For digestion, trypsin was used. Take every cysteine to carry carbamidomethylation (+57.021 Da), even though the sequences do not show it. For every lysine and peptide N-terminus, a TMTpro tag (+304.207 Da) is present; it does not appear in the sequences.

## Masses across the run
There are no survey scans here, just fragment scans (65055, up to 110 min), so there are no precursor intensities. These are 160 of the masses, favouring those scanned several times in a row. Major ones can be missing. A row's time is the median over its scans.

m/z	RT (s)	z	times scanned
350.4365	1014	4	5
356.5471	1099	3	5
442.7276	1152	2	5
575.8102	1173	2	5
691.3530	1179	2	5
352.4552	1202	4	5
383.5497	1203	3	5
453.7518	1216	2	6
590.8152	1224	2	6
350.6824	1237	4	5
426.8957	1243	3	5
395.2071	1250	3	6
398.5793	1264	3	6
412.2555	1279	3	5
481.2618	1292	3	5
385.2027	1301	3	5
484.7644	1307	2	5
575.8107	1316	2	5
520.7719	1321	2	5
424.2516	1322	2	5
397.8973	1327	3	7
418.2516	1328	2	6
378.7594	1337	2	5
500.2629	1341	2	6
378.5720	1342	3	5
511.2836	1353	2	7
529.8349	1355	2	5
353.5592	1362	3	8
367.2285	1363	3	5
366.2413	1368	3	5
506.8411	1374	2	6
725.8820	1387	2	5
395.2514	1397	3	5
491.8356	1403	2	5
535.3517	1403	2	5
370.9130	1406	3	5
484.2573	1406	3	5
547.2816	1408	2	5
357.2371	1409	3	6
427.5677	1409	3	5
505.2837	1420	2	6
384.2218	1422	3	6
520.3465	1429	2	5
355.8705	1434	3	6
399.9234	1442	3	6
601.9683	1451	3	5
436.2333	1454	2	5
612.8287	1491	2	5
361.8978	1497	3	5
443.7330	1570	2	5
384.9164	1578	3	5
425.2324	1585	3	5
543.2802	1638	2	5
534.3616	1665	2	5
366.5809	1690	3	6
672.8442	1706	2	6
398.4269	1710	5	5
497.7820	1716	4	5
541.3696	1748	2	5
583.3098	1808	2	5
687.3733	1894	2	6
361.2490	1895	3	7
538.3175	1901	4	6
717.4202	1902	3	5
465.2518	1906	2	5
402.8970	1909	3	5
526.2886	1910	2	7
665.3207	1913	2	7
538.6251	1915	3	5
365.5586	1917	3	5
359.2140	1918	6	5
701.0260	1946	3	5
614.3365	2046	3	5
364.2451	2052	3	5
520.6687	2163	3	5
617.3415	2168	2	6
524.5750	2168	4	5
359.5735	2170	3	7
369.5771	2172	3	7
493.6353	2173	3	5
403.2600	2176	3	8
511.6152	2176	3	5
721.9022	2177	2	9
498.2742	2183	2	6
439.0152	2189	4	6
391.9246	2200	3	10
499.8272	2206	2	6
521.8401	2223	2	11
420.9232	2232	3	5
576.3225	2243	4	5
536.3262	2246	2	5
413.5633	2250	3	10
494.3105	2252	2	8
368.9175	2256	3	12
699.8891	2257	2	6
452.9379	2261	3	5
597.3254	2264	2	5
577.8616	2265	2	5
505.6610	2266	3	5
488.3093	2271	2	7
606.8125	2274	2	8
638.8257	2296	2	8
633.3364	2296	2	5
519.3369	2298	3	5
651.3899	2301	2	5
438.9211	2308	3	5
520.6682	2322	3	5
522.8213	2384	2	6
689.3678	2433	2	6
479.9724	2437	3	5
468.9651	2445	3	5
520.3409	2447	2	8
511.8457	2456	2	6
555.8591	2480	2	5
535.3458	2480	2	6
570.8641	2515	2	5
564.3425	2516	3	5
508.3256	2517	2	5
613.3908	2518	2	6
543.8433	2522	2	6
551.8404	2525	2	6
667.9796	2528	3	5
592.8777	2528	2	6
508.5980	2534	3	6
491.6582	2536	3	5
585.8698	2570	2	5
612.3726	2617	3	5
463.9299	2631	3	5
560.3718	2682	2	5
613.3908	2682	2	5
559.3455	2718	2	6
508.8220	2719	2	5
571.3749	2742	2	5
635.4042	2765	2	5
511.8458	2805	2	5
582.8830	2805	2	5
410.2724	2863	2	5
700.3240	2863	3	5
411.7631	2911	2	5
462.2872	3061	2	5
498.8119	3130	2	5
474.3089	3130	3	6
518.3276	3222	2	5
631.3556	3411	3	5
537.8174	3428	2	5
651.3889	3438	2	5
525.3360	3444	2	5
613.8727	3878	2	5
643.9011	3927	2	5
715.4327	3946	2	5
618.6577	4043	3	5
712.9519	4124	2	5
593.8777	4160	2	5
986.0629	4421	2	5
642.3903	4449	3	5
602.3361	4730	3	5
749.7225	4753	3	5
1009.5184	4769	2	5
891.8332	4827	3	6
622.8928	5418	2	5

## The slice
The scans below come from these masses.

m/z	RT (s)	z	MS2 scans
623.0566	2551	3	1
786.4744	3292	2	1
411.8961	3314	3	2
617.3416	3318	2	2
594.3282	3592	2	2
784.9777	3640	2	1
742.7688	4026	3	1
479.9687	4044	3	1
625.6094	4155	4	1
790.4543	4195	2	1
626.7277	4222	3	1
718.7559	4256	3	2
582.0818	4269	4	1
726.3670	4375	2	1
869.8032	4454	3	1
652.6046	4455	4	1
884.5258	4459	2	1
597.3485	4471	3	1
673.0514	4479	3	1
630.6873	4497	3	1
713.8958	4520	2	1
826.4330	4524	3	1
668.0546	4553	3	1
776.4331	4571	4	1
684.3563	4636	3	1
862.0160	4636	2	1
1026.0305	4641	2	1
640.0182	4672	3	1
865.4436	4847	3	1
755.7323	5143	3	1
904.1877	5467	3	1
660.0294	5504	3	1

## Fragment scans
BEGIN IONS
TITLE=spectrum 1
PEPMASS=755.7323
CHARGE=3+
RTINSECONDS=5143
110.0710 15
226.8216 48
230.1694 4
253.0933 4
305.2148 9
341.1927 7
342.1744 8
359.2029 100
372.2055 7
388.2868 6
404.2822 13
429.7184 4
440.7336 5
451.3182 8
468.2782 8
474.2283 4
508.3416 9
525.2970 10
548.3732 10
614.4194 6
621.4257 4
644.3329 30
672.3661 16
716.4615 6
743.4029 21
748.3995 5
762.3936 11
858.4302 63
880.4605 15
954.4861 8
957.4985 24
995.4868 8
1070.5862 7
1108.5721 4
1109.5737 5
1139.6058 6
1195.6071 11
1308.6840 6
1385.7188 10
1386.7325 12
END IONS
Marked peaks: 359.2029 y3; 474.2283 y4; 644.3329 y6; 372.2055 y7^2; 880.4605 y8; 440.7336 y8^2; 995.4868 y9; 1108.5721 y10; 1195.6071 y11; 1308.6840 y12; 468.2782 b1; 525.2970 b2; 672.3661 b3; 743.4029 b4; 858.4302 b5; 957.4985 b6; 1070.5862 b7; 1385.7188 b10; 341.1927 y3-H2O; 342.1744 y3-NH3; 1139.6058 b8-H2O; 253.0933 int DH; 110.0710 immonium H; 305.2148 whole tag; 1109.5737 y10+i; 1386.7325 b10+i
Putative IDs:
* YGFADVLSLDHVGLDPSR - 0.99

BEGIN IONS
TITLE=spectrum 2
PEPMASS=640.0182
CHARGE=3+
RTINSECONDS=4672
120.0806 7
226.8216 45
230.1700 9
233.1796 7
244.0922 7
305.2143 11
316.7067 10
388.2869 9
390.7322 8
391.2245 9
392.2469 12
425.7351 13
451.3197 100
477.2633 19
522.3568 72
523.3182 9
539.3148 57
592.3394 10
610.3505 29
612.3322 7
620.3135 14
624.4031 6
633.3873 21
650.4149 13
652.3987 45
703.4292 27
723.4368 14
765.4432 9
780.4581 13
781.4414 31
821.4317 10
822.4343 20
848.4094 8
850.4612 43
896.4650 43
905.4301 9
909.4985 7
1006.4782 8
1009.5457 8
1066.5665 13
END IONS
Marked peaks: 451.3197 y1; 522.3568 y2; 650.4149 y3; 765.4432 y4; 909.4985 y6; 392.2469 b1; 539.3148 b2; 652.3987 b3; 781.4414 b4; 896.4650 b5; 1009.5457 b6; 1066.5665 b7; 633.3873 y3-NH3; 624.4031 a3; 244.0922 int DQ; 120.0806 immonium F; 305.2143 whole tag
Putative IDs:
* SFLES[Formyl]LGSDQAK - 0.90

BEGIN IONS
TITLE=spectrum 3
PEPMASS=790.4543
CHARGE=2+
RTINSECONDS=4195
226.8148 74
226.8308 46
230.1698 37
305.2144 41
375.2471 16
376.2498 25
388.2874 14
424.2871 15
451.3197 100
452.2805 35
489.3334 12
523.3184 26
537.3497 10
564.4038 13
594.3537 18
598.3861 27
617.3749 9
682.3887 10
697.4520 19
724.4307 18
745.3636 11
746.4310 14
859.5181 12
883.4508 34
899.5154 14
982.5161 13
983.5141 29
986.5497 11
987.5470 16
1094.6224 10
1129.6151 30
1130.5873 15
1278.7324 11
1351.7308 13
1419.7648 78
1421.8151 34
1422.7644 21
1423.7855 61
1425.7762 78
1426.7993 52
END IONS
Marked peaks: 451.3197 y1; 598.3861 y2; 697.4520 y3; 899.5154 y5; 986.5497 y6; 452.2805 b1; 523.3184 b2; 594.3537 b3; 883.4508 b6; 982.5161 b7; 424.2871 a1; 305.2144 whole tag
Putative IDs:
* FAASSDVFK - 0.99

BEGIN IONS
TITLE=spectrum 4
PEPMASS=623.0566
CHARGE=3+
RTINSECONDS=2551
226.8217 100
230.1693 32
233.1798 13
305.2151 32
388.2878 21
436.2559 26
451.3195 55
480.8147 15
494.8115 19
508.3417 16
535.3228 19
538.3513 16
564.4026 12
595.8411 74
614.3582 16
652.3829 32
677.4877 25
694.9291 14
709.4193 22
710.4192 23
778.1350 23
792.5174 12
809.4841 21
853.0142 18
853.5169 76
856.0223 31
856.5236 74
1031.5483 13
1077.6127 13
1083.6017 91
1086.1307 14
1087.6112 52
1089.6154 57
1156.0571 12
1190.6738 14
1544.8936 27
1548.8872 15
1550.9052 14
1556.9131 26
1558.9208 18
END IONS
Marked peaks: 451.3195 y1; 564.4026 y2; 677.4877 y3; 792.5174 y4; 494.8115 b3^2; 1190.6738 b5; 595.8411 b5^2; 652.3829 b6^2; 305.2151 whole tag
Putative IDs:
* NKHSDIIK - 0.98

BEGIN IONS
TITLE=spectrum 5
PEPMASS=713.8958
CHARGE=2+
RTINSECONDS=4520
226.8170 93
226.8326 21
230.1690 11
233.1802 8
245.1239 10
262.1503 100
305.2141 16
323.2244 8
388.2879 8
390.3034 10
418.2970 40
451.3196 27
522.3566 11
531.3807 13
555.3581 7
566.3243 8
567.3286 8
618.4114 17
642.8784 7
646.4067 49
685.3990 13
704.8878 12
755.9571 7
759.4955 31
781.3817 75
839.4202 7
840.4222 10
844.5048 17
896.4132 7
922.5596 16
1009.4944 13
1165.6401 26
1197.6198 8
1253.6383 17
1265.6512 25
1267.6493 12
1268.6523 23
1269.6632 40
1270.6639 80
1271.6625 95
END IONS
Marked peaks: 262.1503 y2; 781.3817 y6; 896.4132 y7; 1009.4944 y8; 418.2970 b1; 531.3807 b2; 646.4067 b3; 759.4955 b4; 922.5596 b5; 1165.6401 b7; 245.1239 y2-NH3; 390.3034 a1; 618.4114 a3; 704.8878 precursor-H2O^2; 305.2141 whole tag
Putative IDs:
* LLDLYQDSR - 0.99

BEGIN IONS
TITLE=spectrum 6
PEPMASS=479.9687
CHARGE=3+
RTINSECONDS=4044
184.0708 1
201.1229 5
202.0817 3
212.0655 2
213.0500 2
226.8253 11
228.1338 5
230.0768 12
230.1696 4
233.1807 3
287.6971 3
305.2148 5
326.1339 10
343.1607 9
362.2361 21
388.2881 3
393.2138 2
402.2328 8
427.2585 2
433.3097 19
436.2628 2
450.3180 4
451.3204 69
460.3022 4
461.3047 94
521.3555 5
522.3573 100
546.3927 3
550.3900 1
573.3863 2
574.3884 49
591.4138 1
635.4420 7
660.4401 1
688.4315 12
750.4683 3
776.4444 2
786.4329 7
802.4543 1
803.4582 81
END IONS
Marked peaks: 451.3204 y1; 522.3573 y2; 635.4420 y3; 750.4683 y4; 362.2361 b1; 461.3047 b2; 574.3884 b3; 688.4315 b4; 803.4582 b5; 786.4329 b5-NH3; 433.3097 a2; 546.3927 a3; 660.4401 a4; 202.0817 int ND-CO; 228.1338 int LN; 230.0768 int ND; 343.1607 int LND; 305.2148 whole tag
Putative IDs:
* GVLNDLAK - 0.98

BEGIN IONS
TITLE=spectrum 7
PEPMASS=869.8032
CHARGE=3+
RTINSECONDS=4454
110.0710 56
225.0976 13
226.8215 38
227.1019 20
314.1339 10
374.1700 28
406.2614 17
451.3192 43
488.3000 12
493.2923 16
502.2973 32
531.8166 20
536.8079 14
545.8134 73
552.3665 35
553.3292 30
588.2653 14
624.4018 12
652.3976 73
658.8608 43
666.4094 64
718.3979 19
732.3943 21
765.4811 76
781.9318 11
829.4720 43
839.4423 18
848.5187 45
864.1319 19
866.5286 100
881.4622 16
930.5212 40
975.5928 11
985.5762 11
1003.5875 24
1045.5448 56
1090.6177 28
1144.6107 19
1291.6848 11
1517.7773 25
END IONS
Marked peaks: 451.3192 y1; 552.3665 y2; 666.4094 y3; 829.4720 y4; 930.5212 y5; 1045.5448 y6; 1144.6107 y7; 1291.6848 y8; 1517.7773 y10; 406.2614 b1; 553.3292 b2; 652.3976 b3; 765.4811 b4; 866.5286 b5; 1003.5875 b6; 502.2973 b6^2; 1090.6177 b7; 545.8134 b7^2; 658.8608 b9^2; 732.3943 b10^2; 781.9318 b11^2; 839.4423 b12^2; 848.5187 b5-H2O; 985.5762 b6-H2O; 493.2923 b6-H2O^2; 536.8079 b7-H2O^2; 624.4018 a3; 975.5928 a6; 864.1319 precursor-NH3^3; 225.0976 int HS; 227.1019 int PE; 314.1339 int SPE; 374.1700 int PEF; 588.2653 int PEFVD; 110.0710 immonium H
Putative IDs:
* TFVLTHSPEFVDTYNTK - 0.99

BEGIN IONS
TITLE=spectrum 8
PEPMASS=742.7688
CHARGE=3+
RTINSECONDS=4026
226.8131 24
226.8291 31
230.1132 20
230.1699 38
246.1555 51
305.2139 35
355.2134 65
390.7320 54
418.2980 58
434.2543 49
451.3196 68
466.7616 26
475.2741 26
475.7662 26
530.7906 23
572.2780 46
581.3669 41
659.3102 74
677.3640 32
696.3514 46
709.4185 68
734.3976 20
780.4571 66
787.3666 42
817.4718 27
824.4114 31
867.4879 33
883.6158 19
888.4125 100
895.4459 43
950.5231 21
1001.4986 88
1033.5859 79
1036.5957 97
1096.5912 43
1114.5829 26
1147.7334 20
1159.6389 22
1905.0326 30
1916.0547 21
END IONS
Marked peaks: 451.3196 y1; 883.6158 y2; 1147.7334 y4; 434.2543 b1; 696.3514 b3; 824.4114 b4; 895.4459 b5; 305.2139 whole tag
Putative IDs:
* EFDQALATYKK - 0.99

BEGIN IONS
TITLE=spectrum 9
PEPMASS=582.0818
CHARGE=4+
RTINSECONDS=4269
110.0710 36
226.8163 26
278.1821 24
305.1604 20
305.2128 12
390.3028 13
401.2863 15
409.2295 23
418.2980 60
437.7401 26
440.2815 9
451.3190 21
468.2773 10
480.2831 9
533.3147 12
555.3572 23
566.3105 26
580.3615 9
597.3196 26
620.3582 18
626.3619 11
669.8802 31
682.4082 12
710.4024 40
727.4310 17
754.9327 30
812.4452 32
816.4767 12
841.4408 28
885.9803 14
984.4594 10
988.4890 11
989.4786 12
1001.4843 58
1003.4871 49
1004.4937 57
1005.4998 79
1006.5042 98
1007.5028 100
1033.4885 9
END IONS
Marked peaks: 401.2863 y3; 626.3619 y8^2; 669.8802 y9^2; 754.9327 y11^2; 812.4452 y12^2; 885.9803 y13^2; 418.2980 b1; 555.3572 b2; 278.1821 b2^2; 409.2295 b4^2; 437.7401 b5^2; 390.3028 a1; 110.0710 immonium H; 305.2128 whole tag
Putative IDs:
* IHFDGLSSSEKDLLR - 0.99

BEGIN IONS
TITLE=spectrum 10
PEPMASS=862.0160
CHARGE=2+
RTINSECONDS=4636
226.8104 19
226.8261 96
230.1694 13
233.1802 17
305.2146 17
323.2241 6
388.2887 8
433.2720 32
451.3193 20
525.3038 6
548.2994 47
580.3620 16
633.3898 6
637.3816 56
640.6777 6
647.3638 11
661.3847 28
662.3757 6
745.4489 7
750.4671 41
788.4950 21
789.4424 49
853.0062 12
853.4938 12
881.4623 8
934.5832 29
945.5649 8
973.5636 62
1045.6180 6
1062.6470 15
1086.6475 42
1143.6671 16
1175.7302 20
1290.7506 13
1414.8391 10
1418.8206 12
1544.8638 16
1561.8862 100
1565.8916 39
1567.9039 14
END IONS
Marked peaks: 580.3620 y2; 637.3816 y3; 750.4671 y4; 934.5832 y6; 1062.6470 y7; 1175.7302 y8; 1290.7506 y9; 433.2720 b1; 548.2994 b2; 661.3847 b3; 789.4424 b4; 973.5636 b6; 1086.6475 b7; 1143.6671 b8; 788.4950 b9^2; 1045.6180 y7-NH3; 633.3898 a3; 945.5649 a6; 853.0062 precursor-H2O^2; 853.4938 precursor-NH3^2; 305.2146 whole tag
Putative IDs:
* QDLQALLGKE - 0.99

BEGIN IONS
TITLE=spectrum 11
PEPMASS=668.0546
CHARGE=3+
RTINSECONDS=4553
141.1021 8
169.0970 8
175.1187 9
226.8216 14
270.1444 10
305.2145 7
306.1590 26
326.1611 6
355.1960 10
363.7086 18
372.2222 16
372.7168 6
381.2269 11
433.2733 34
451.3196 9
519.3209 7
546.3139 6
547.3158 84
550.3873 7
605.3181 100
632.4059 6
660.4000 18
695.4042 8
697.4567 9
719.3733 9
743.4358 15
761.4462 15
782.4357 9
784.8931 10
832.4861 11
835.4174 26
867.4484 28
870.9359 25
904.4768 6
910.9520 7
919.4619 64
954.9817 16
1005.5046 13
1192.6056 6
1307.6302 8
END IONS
Marked peaks: 451.3196 y1; 550.3873 y2; 697.4567 y3; 695.4042 b3; 782.4357 b4; 305.2145 whole tag
Putative IDs:
* YLNSPETPVFVK - 0.90
Probable co-eluting peptide: QNLTAPATMIDWRPVVHEMR, 4+, precursor 668.10. Ions: 175.1187 y1; 306.1590 y2; 547.3158 b2; 660.4000 b3; 761.4462 b4; 832.4861 b5; 867.4484 y7

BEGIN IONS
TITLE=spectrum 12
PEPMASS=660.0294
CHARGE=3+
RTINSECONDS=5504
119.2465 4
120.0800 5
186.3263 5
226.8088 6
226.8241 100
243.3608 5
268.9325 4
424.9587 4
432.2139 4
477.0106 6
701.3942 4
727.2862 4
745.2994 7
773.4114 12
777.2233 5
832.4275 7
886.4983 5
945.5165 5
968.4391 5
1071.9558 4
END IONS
Marked peaks: 701.3942 y6; 832.4275 y7; 945.5165 y8; 773.4114 b5; 886.4983 b6; 120.0800 immonium F
Putative IDs:
* EPGANLFLMAVQDIR - 0.90

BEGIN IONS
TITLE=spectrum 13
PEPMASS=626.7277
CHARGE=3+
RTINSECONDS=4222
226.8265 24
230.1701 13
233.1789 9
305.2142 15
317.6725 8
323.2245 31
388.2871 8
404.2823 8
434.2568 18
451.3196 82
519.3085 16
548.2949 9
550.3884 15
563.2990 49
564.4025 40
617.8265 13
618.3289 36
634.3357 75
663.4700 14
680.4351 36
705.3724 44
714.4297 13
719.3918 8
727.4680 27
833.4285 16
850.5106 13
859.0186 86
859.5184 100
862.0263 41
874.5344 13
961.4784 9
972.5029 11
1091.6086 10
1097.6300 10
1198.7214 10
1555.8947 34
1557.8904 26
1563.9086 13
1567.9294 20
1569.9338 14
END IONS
Marked peaks: 451.3196 y1; 550.3884 y2; 663.4700 y3; 680.4351 y9^2; 404.2823 b1; 519.3085 b2; 719.3918 b4; 714.4297 b10^2; 972.5029 b6-NH3; 305.2142 whole tag
Putative IDs:
* VDAERNLLLVK - 0.98

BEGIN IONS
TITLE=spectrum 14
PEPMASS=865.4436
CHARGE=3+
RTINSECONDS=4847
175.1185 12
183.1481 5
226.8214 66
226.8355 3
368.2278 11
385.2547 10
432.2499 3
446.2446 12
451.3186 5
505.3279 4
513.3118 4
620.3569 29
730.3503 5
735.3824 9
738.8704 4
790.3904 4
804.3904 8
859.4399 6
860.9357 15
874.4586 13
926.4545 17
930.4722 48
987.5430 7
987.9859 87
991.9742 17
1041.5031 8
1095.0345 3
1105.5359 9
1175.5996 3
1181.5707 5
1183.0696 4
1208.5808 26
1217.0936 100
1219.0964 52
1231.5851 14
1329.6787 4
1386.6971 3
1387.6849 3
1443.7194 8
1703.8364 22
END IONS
Marked peaks: 175.1185 y1; 385.2547 y3; 513.3118 y4; 874.4586 y7; 987.5430 y8; 1175.5996 y10; 1329.6787 y12; 1386.6971 y13; 1443.7194 y14; 1703.8364 y16; 930.4722 y17^2; 987.9859 y18^2; 1095.0345 y20^2; 505.3279 b2; 620.3569 b3; 735.3824 b4; 446.2446 b5^2; 738.8704 b12^2; 804.3904 b13^2; 860.9357 b14^2; 926.4545 b15^2; 991.9742 b16^2; 1041.5031 b17^2; 1105.5359 b18^2; 368.2278 y3-NH3; 730.3503 b12-NH3^2; 859.4399 precursor-H2O^3
Putative IDs:
* TVDDRPYGGGPGMLMMVQPLR - 0.99

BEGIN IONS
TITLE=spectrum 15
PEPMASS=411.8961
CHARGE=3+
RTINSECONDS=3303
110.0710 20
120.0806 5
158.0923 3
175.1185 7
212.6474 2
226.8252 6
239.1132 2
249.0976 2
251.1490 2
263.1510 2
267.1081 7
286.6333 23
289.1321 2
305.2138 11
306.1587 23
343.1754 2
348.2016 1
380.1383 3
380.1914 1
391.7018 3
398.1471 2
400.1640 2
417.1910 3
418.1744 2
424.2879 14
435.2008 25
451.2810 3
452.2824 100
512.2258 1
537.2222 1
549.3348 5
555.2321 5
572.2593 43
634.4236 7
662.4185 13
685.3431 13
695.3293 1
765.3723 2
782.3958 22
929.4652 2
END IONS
Marked peaks: 175.1185 y1; 306.1587 y2; 435.2008 y3; 572.2593 y4; 286.6333 y4^2; 685.3431 y5; 343.1754 y5^2; 782.3958 y6; 391.7018 y6^2; 452.2824 b1; 549.3348 b2; 662.4185 b3; 158.0923 y1-NH3; 289.1321 y2-NH3; 417.1910 y3-H2O; 418.1744 y3-NH3; 555.2321 y4-NH3; 765.3723 y6-NH3; 424.2879 a1; 634.4236 a3; 239.1132 int HE-CO; 249.0976 int HE-H2O; 251.1490 int LH; 267.1081 int HE; 348.2016 int PLH; 380.1383 int HEM-H2O; 380.1914 int LHE; 398.1471 int HEM; 110.0710 immonium H; 120.0806 immonium F; 305.2138 whole tag
Putative IDs:
* FPLHEMR - 0.99

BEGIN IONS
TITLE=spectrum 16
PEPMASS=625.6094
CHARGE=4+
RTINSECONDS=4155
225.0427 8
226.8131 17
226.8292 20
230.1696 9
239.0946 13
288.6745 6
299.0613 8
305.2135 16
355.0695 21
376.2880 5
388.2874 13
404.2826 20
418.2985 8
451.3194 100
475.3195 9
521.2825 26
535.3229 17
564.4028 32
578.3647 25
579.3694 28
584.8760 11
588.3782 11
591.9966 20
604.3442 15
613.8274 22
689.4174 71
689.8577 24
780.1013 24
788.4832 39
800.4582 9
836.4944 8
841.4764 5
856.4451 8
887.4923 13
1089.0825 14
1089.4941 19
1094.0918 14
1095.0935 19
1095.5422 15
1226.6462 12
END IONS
Marked peaks: 451.3194 y1; 841.4764 y4; 288.6745 b2^2; 1226.6462 b7; 613.8274 b7^2; 887.4923 b9^2; 591.9966 b9^3; 800.4582 b4-NH3; 305.2135 whole tag
Putative IDs:
* RDIQFFDKDFQK - 0.99

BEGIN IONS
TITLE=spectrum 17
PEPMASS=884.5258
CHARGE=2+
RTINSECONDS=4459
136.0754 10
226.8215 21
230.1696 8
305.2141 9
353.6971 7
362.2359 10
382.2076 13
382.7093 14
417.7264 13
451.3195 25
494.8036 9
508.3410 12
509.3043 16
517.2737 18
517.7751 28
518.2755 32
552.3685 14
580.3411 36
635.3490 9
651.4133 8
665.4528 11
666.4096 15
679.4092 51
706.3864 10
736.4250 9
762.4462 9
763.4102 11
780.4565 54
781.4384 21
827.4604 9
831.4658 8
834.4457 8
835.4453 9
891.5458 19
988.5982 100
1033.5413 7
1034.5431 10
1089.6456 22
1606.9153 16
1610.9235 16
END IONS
Marked peaks: 451.3195 y1; 552.3685 y2; 665.4528 y3; 891.5458 y5; 988.5982 y6; 494.8036 y6^2; 1089.6456 y7; 362.2359 b1; 509.3043 b2; 580.3411 b3; 679.4092 b4; 780.4565 b5; 762.4462 b5-H2O; 651.4133 a4; 305.2141 whole tag
Putative IDs:
* GFAVTPPELTK - 0.99

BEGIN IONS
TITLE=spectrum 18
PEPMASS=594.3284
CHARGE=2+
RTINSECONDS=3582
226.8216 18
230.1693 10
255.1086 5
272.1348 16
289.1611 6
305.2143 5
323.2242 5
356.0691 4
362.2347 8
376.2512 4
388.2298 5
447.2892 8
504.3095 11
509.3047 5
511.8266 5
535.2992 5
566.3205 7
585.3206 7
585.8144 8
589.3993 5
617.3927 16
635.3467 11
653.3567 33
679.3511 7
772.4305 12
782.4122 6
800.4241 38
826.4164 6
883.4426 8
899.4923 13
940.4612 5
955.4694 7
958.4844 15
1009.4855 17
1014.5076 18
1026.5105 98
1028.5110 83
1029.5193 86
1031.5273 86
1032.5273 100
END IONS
Marked peaks: 289.1611 y2; 388.2298 y3; 535.2992 y4; 679.3511 y6; 826.4164 y7; 362.2347 b1; 509.3047 b2; 566.3205 b3; 653.3567 b4; 800.4241 b5; 899.4923 b6; 272.1348 y2-NH3; 635.3467 b4-H2O; 782.4122 b5-H2O; 772.4305 a5; 585.3206 precursor-H2O^2; 585.8144 precursor-NH3^2; 305.2143 whole tag
Putative IDs:
* GFGSFVNR - 0.99

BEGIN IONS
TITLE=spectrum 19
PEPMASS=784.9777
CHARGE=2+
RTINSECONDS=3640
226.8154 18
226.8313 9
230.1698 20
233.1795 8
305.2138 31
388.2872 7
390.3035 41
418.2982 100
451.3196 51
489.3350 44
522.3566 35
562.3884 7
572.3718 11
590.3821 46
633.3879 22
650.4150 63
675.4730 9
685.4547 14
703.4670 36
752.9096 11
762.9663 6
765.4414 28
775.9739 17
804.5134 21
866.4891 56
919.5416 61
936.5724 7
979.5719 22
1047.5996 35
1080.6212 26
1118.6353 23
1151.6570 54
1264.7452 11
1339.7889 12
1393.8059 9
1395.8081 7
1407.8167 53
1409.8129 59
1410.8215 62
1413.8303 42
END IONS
Marked peaks: 451.3196 y1; 522.3566 y2; 650.4150 y3; 765.4414 y4; 866.4891 y5; 979.5719 y6; 1080.6212 y7; 1151.6570 y8; 418.2982 b1; 489.3350 b2; 590.3821 b3; 703.4670 b4; 804.5134 b5; 919.5416 b6; 1047.5996 b7; 1118.6353 b8; 633.3879 y3-NH3; 572.3718 b3-H2O; 685.4547 b4-H2O; 390.3035 a1; 562.3884 a3; 675.4730 a4; 775.9739 precursor-H2O^2; 305.2138 whole tag
Putative IDs:
* IATITDQAK - 0.99

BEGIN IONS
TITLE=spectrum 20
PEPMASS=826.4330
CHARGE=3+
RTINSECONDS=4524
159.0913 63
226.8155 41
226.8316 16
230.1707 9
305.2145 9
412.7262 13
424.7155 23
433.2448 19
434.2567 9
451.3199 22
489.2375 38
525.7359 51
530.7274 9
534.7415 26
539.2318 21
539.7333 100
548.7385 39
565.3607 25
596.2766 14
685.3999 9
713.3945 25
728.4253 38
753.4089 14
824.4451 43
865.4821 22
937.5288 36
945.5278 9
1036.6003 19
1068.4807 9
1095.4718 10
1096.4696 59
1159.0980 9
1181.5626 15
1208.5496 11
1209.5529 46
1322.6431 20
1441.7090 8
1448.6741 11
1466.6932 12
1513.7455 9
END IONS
Marked peaks: 451.3199 y1; 565.3607 y2; 728.4253 y3; 865.4821 y4; 433.2448 y4^2; 1441.7090 y10; 434.2567 b1; 753.4089 b4; 824.4451 b5; 937.5288 b6; 1036.6003 b7; 1513.7455 b12; 305.2145 whole tag
Putative IDs:
* EFTAALVGSAM[Oxidation]DVHYNK - 0.80
* EFTAALVGSSMDVHYNK - 0.05
Another sequence also explains some of the peaks.

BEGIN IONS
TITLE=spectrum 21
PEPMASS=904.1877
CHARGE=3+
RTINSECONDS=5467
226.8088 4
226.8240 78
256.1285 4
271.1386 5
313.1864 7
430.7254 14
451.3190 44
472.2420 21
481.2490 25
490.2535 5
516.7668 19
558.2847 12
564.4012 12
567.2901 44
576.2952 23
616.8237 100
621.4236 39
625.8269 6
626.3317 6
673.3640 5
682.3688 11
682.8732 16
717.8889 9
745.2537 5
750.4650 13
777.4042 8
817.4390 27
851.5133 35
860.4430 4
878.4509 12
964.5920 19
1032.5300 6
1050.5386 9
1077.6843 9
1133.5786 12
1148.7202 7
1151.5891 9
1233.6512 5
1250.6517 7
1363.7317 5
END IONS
Marked peaks: 451.3190 y1; 564.4012 y2; 621.4236 y3; 750.4650 y4; 851.5133 y5; 964.5920 y6; 1077.6843 y7; 1148.7202 y8; 777.4042 b6; 878.4509 b7; 1050.5386 b9; 1151.5891 b10; 1250.6517 b11; 1363.7317 b12; 860.4430 b7-H2O; 1032.5300 b9-H2O; 1133.5786 b10-H2O; 271.1386 int AQA; 313.1864 int LAQ
Putative IDs:
* AAGDGTTTATVLAQAIITEGLK - 0.99

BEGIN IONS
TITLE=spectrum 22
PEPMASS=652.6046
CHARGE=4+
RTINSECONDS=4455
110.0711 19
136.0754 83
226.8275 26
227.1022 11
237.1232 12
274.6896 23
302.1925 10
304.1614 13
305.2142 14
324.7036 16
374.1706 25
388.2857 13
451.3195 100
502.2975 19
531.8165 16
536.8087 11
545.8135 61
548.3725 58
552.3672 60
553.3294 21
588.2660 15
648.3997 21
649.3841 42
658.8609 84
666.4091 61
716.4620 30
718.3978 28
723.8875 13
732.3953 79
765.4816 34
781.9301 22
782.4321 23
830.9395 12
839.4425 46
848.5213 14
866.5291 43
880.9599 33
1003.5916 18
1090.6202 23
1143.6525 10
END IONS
The same neutral mass as scan 7, at another charge and at about the same time. Recurring here: that scan's b7^2, b9^2, b10^2, b11^2, b12^2, y1, y2 and y3.
Marked peaks: 451.3195 y1; 552.3672 y2; 666.4091 y3; 553.3294 b2; 765.4816 b4; 866.5291 b5; 1003.5916 b6; 502.2975 b6^2; 1090.6202 b7; 545.8135 b7^2; 658.8609 b9^2; 732.3953 b10^2; 781.9301 b11^2; 839.4425 b12^2; 648.3997 y3-H2O; 649.3841 y3-NH3; 324.7036 y3-H2O^2; 848.5213 b5-H2O; 536.8087 b7-H2O^2; 880.9599 b13-H2O^2; 227.1022 int PE; 374.1706 int PEF; 588.2660 int PEFVD; 110.0711 immonium H; 136.0754 immonium Y; 305.2142 whole tag; 782.4321 b11^2+i
Putative IDs:
* TFVLTHSPEFVDTYNTK - 0.99

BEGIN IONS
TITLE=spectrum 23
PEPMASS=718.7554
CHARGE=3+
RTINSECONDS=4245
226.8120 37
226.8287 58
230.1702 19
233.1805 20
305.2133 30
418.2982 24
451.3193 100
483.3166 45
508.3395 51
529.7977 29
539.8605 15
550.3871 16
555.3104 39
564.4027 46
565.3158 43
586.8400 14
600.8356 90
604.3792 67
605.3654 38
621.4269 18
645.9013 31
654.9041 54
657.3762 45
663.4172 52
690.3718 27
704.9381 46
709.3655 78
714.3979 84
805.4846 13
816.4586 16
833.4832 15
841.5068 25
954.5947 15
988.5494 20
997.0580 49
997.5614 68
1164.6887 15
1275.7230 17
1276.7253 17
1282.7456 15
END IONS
Marked peaks: 451.3193 y1; 564.4027 y2; 841.5068 y4; 954.5947 y5; 833.4832 b5; 529.7977 b7^2; 565.3158 b8^2; 600.8356 b9^2; 657.3762 b10^2; 714.3979 b11^2; 816.4586 b5-NH3; 805.4846 a5; 305.2133 whole tag
Putative IDs:
* DRSGLPQAALNYIK - 0.99

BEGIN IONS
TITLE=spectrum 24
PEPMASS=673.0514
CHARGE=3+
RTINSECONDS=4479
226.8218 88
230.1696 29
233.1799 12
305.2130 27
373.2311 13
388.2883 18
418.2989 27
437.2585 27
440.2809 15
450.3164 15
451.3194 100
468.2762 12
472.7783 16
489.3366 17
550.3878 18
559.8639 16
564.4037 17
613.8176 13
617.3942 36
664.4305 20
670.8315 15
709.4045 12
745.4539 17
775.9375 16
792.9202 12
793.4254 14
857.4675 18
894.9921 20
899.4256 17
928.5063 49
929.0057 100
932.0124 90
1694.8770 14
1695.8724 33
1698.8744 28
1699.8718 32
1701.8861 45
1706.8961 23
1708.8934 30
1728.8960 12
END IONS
Marked peaks: 451.3194 y1; 564.4037 y2; 559.8639 y7^2; 468.2762 b1; 899.4256 b6; 670.8315 b10^2; 440.2809 a1; 305.2130 whole tag
Putative IDs:
* YGMGGEAVRDLLK - 0.90

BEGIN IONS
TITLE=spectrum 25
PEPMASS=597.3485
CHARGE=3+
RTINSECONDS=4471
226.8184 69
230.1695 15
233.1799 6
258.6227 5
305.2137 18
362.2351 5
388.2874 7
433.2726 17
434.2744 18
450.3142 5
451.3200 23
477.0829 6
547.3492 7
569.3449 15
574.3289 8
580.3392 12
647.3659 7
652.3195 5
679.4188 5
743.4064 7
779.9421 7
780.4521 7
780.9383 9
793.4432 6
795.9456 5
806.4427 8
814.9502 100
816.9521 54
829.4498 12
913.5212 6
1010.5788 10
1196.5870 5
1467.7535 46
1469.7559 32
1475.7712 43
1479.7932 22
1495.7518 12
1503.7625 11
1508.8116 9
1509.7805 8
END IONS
Marked peaks: 451.3200 y1; 913.5212 y5; 1010.5788 y6; 362.2351 b1; 580.3392 b3; 679.4188 b4; 780.4521 b5; 305.2137 whole tag
Putative IDs:
* GFAVTPPELTK with a sodium ion in place of a proton (+21.982 Da); the site is not settled - 0.40

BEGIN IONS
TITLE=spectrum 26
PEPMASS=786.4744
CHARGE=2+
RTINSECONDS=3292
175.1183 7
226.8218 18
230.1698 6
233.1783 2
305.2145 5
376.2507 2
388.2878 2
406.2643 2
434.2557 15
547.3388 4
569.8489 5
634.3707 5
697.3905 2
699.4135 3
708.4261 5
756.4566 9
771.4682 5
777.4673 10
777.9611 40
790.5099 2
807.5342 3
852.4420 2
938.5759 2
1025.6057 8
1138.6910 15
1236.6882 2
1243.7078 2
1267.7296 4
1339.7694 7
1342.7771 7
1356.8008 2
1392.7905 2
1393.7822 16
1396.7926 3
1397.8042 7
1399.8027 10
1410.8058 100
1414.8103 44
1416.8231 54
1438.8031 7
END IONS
Marked peaks: 175.1183 y1; 807.5342 y4; 938.5759 y5; 1025.6057 y6; 1138.6910 y7; 569.8489 y7^2; 434.2557 b1; 547.3388 b2; 634.3707 b3; 852.4420 b5; 699.4135 b7^2; 790.5099 y4-NH3; 406.2643 a1; 777.4673 precursor-H2O^2; 777.9611 precursor-NH3^2; 305.2145 whole tag
Putative IDs:
* EISMSIKR - 0.99

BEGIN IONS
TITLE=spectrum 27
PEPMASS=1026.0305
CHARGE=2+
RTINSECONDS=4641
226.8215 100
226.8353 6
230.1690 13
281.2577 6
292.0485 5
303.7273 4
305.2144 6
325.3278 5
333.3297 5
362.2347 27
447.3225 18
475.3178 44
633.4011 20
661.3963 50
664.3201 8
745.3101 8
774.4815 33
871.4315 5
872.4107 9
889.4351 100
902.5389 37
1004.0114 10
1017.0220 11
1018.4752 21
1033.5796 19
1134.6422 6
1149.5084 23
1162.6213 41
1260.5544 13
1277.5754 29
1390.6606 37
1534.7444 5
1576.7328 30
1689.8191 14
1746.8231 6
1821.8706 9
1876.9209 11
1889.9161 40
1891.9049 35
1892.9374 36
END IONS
Marked peaks: 664.3201 y6; 889.4351 y9; 1018.4752 y10; 1149.5084 y11; 1277.5754 y12; 1390.6606 y13; 1576.7328 y14; 1689.8191 y15; 362.2347 b1; 475.3178 b2; 661.3963 b3; 774.4815 b4; 902.5389 b5; 1033.5796 b6; 1162.6213 b7; 1876.9209 b15; 871.4315 y9-H2O; 872.4107 y9-NH3; 1260.5544 y12-NH3; 447.3225 a2; 633.4011 a3; 1017.0220 precursor-H2O^2; 305.2144 whole tag
Putative IDs:
* GLWLQMEPGATASTER - 0.99

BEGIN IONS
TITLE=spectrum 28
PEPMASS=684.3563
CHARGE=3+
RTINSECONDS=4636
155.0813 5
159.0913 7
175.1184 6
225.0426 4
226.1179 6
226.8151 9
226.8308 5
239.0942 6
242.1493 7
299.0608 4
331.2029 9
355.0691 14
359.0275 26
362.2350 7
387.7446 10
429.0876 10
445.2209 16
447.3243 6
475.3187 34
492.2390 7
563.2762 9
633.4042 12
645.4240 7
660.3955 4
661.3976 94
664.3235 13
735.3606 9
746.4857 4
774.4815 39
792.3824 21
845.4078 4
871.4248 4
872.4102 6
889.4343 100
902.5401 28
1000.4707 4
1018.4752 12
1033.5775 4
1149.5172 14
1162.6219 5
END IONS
The same neutral mass as scan 27, at another charge and at about the same time. Recurring here: that scan's b4, b5, b6, b7, y6, y9, y10 and y11.
Marked peaks: 175.1184 y1; 492.2390 y4; 563.2762 y5; 664.3235 y6; 735.3606 y7; 792.3824 y8; 889.4343 y9; 445.2209 y9^2; 1018.4752 y10; 1149.5172 y11; 845.4078 y15^2; 362.2350 b1; 475.3187 b2; 661.3976 b3; 774.4815 b4; 902.5401 b5; 1033.5775 b6; 1162.6219 b7; 871.4248 y9-H2O; 872.4102 y9-NH3; 1000.4707 y10-H2O; 447.3243 a2; 633.4042 a3; 746.4857 a4; 155.0813 int PG; 226.1179 int PGA; 242.1493 int LQ; 159.0913 immonium W
Putative IDs:
* GLWLQMEPGATASTER - 0.99

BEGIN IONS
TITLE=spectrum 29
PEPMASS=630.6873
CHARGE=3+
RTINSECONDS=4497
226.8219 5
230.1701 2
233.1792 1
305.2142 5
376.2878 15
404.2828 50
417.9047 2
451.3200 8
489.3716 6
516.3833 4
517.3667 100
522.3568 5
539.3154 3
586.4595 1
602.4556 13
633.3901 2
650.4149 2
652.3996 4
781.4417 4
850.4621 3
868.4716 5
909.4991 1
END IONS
Compared with scan 2, the neutral mass is about 27.99 Da lighter. The peaks in common include scan 2's b2, b3, b4, y1, y2, y3 and y6. Shifted by that mass: scan 2's b5 to 868.4716.
Marked peaks: 451.3200 y1; 522.3568 y2; 650.4149 y3; 909.4991 y6; 539.3154 b2; 652.3996 b3; 781.4417 b4; 868.4716 b5; 633.3901 y3-NH3; 850.4621 b5-H2O; 305.2142 whole tag
Putative IDs:
* SFLESLGSDQAK - 0.99

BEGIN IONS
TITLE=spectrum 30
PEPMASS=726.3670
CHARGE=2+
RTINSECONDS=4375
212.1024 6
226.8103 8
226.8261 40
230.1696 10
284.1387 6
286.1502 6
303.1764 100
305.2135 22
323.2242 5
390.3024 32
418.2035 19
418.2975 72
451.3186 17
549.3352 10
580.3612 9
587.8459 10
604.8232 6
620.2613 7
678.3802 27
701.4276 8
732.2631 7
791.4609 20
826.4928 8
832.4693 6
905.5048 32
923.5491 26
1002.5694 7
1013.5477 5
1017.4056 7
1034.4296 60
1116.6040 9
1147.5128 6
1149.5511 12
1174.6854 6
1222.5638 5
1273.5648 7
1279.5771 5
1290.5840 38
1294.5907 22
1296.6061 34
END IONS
Marked peaks: 303.1764 y2; 418.2035 y3; 620.2613 y5; 1034.4296 y8; 418.2975 b1; 701.4276 b3; 832.4693 b4; 1149.5511 b7; 286.1502 y2-NH3; 1017.4056 y8-NH3; 390.3024 a1; 284.1387 int PW; 732.2631 int PWMSDD; 305.2135 whole tag
Putative IDs:
* LPWMSDDQR - 0.99
Probable co-eluting peptide: IMEINPNHPVFEK, 3+, precursor 726.07. Ions: 451.3186 y1; 549.3352 b2; 580.3612 y2; 678.3802 b3; 791.4609 b4; 826.4928 y4; 905.5048 b5; 923.5491 y5; 1116.6040 b7

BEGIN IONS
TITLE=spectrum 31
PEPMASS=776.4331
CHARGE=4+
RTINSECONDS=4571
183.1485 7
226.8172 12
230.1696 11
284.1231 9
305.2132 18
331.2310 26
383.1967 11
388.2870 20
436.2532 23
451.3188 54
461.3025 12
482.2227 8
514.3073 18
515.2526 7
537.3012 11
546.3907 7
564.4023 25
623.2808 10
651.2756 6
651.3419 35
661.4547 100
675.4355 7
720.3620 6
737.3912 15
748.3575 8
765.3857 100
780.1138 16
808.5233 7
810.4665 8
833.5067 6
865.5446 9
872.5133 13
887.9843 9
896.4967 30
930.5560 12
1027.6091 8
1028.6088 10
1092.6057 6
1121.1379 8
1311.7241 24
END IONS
Marked peaks: 451.3188 y1; 564.4023 y2; 661.4547 y3; 331.2310 y3^2; 808.5233 y4; 865.5446 y5; 1028.6088 y6; 1311.7241 y9; 872.5133 y10^2; 1121.1379 y15^2; 780.1138 y16^3; 436.2532 b1; 537.3012 b2; 651.3419 b3; 765.3857 b4; 896.4967 b11^2; 546.3907 y2-H2O; 748.3575 b4-NH3; 887.9843 b11-NH3^2; 737.3912 a4; 284.1231 int PGE; 482.2227 int PPSAQ[Deamidated]; 651.2756 int PGEYGF; 675.4355 int Q[Deamidated]IK; 930.5560 int PSAQ[Deamidated]IK; 305.2132 whole tag
Putative IDs:
* MTNNPPSAQ[Deamidated]IKPGEYGFPLK - 0.90

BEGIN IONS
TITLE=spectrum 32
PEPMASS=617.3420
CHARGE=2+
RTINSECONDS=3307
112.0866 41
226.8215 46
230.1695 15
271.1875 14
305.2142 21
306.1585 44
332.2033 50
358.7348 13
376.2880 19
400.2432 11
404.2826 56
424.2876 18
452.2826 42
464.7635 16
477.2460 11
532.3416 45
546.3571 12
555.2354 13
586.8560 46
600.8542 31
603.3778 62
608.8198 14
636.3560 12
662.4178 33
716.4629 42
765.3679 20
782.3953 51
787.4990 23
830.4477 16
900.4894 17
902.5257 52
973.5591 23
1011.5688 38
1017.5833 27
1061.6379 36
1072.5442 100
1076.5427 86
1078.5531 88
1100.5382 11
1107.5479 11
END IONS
The same neutral mass as scan 15, in a different charge state and at about the same time. The peaks in common include that scan's b1, b3, y2 and y6.
Marked peaks: 306.1585 y2; 782.3953 y6; 452.2826 b1; 662.4178 b3; 400.2432 b4^2; 464.7635 b5^2; 555.2354 y4-NH3; 765.3679 y6-NH3; 424.2876 a1; 608.8198 precursor-NH3^2; 112.0866 immonium R-NH3; 305.2142 whole tag
Putative IDs:
* FPLHEMR - 0.95

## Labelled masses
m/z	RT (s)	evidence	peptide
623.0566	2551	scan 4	NKHSDIIK
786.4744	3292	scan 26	EISMSIKR
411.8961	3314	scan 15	FPLHEMR
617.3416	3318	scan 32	FPLHEMR
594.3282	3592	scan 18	GFGSFVNR
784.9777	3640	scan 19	IATITDQAK
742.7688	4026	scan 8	EFDQALATYKK
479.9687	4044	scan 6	GVLNDLAK
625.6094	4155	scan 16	RDIQFFDKDFQK
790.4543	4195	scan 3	FAASSDVFK
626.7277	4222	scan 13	VDAERNLLLVK
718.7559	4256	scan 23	DRSGLPQAALNYIK
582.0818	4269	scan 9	IHFDGLSSSEKDLLR
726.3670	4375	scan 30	LPWMSDDQR
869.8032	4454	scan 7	TFVLTHSPEFVDTYNTK
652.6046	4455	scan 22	TFVLTHSPEFVDTYNTK
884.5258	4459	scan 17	GFAVTPPELTK
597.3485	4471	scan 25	GFAVTPPELTK with a sodium ion in place of a proton (+21.982 Da) (unlocalised) (only a guess)
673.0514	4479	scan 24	YGMGGEAVRDLLK
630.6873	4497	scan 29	SFLESLGSDQAK
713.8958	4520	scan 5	LLDLYQDSR
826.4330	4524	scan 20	EFTAALVGSAM[Oxidation]DVHYNK (uncertain)
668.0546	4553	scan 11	YLNSPETPVFVK
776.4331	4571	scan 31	MTNNPPSAQ[Deamidated]IKPGEYGFPLK
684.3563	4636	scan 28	GLWLQMEPGATASTER
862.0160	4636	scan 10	QDLQALLGKE
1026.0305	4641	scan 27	GLWLQMEPGATASTER
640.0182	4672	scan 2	SFLES[Formyl]LGSDQAK
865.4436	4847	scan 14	TVDDRPYGGGPGMLMMVQPLR
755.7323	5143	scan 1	YGFADVLSLDHVGLDPSR
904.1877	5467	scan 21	AAGDGTTTATVLAQAIITEGLK
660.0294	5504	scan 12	EPGANLFLMAVQDIR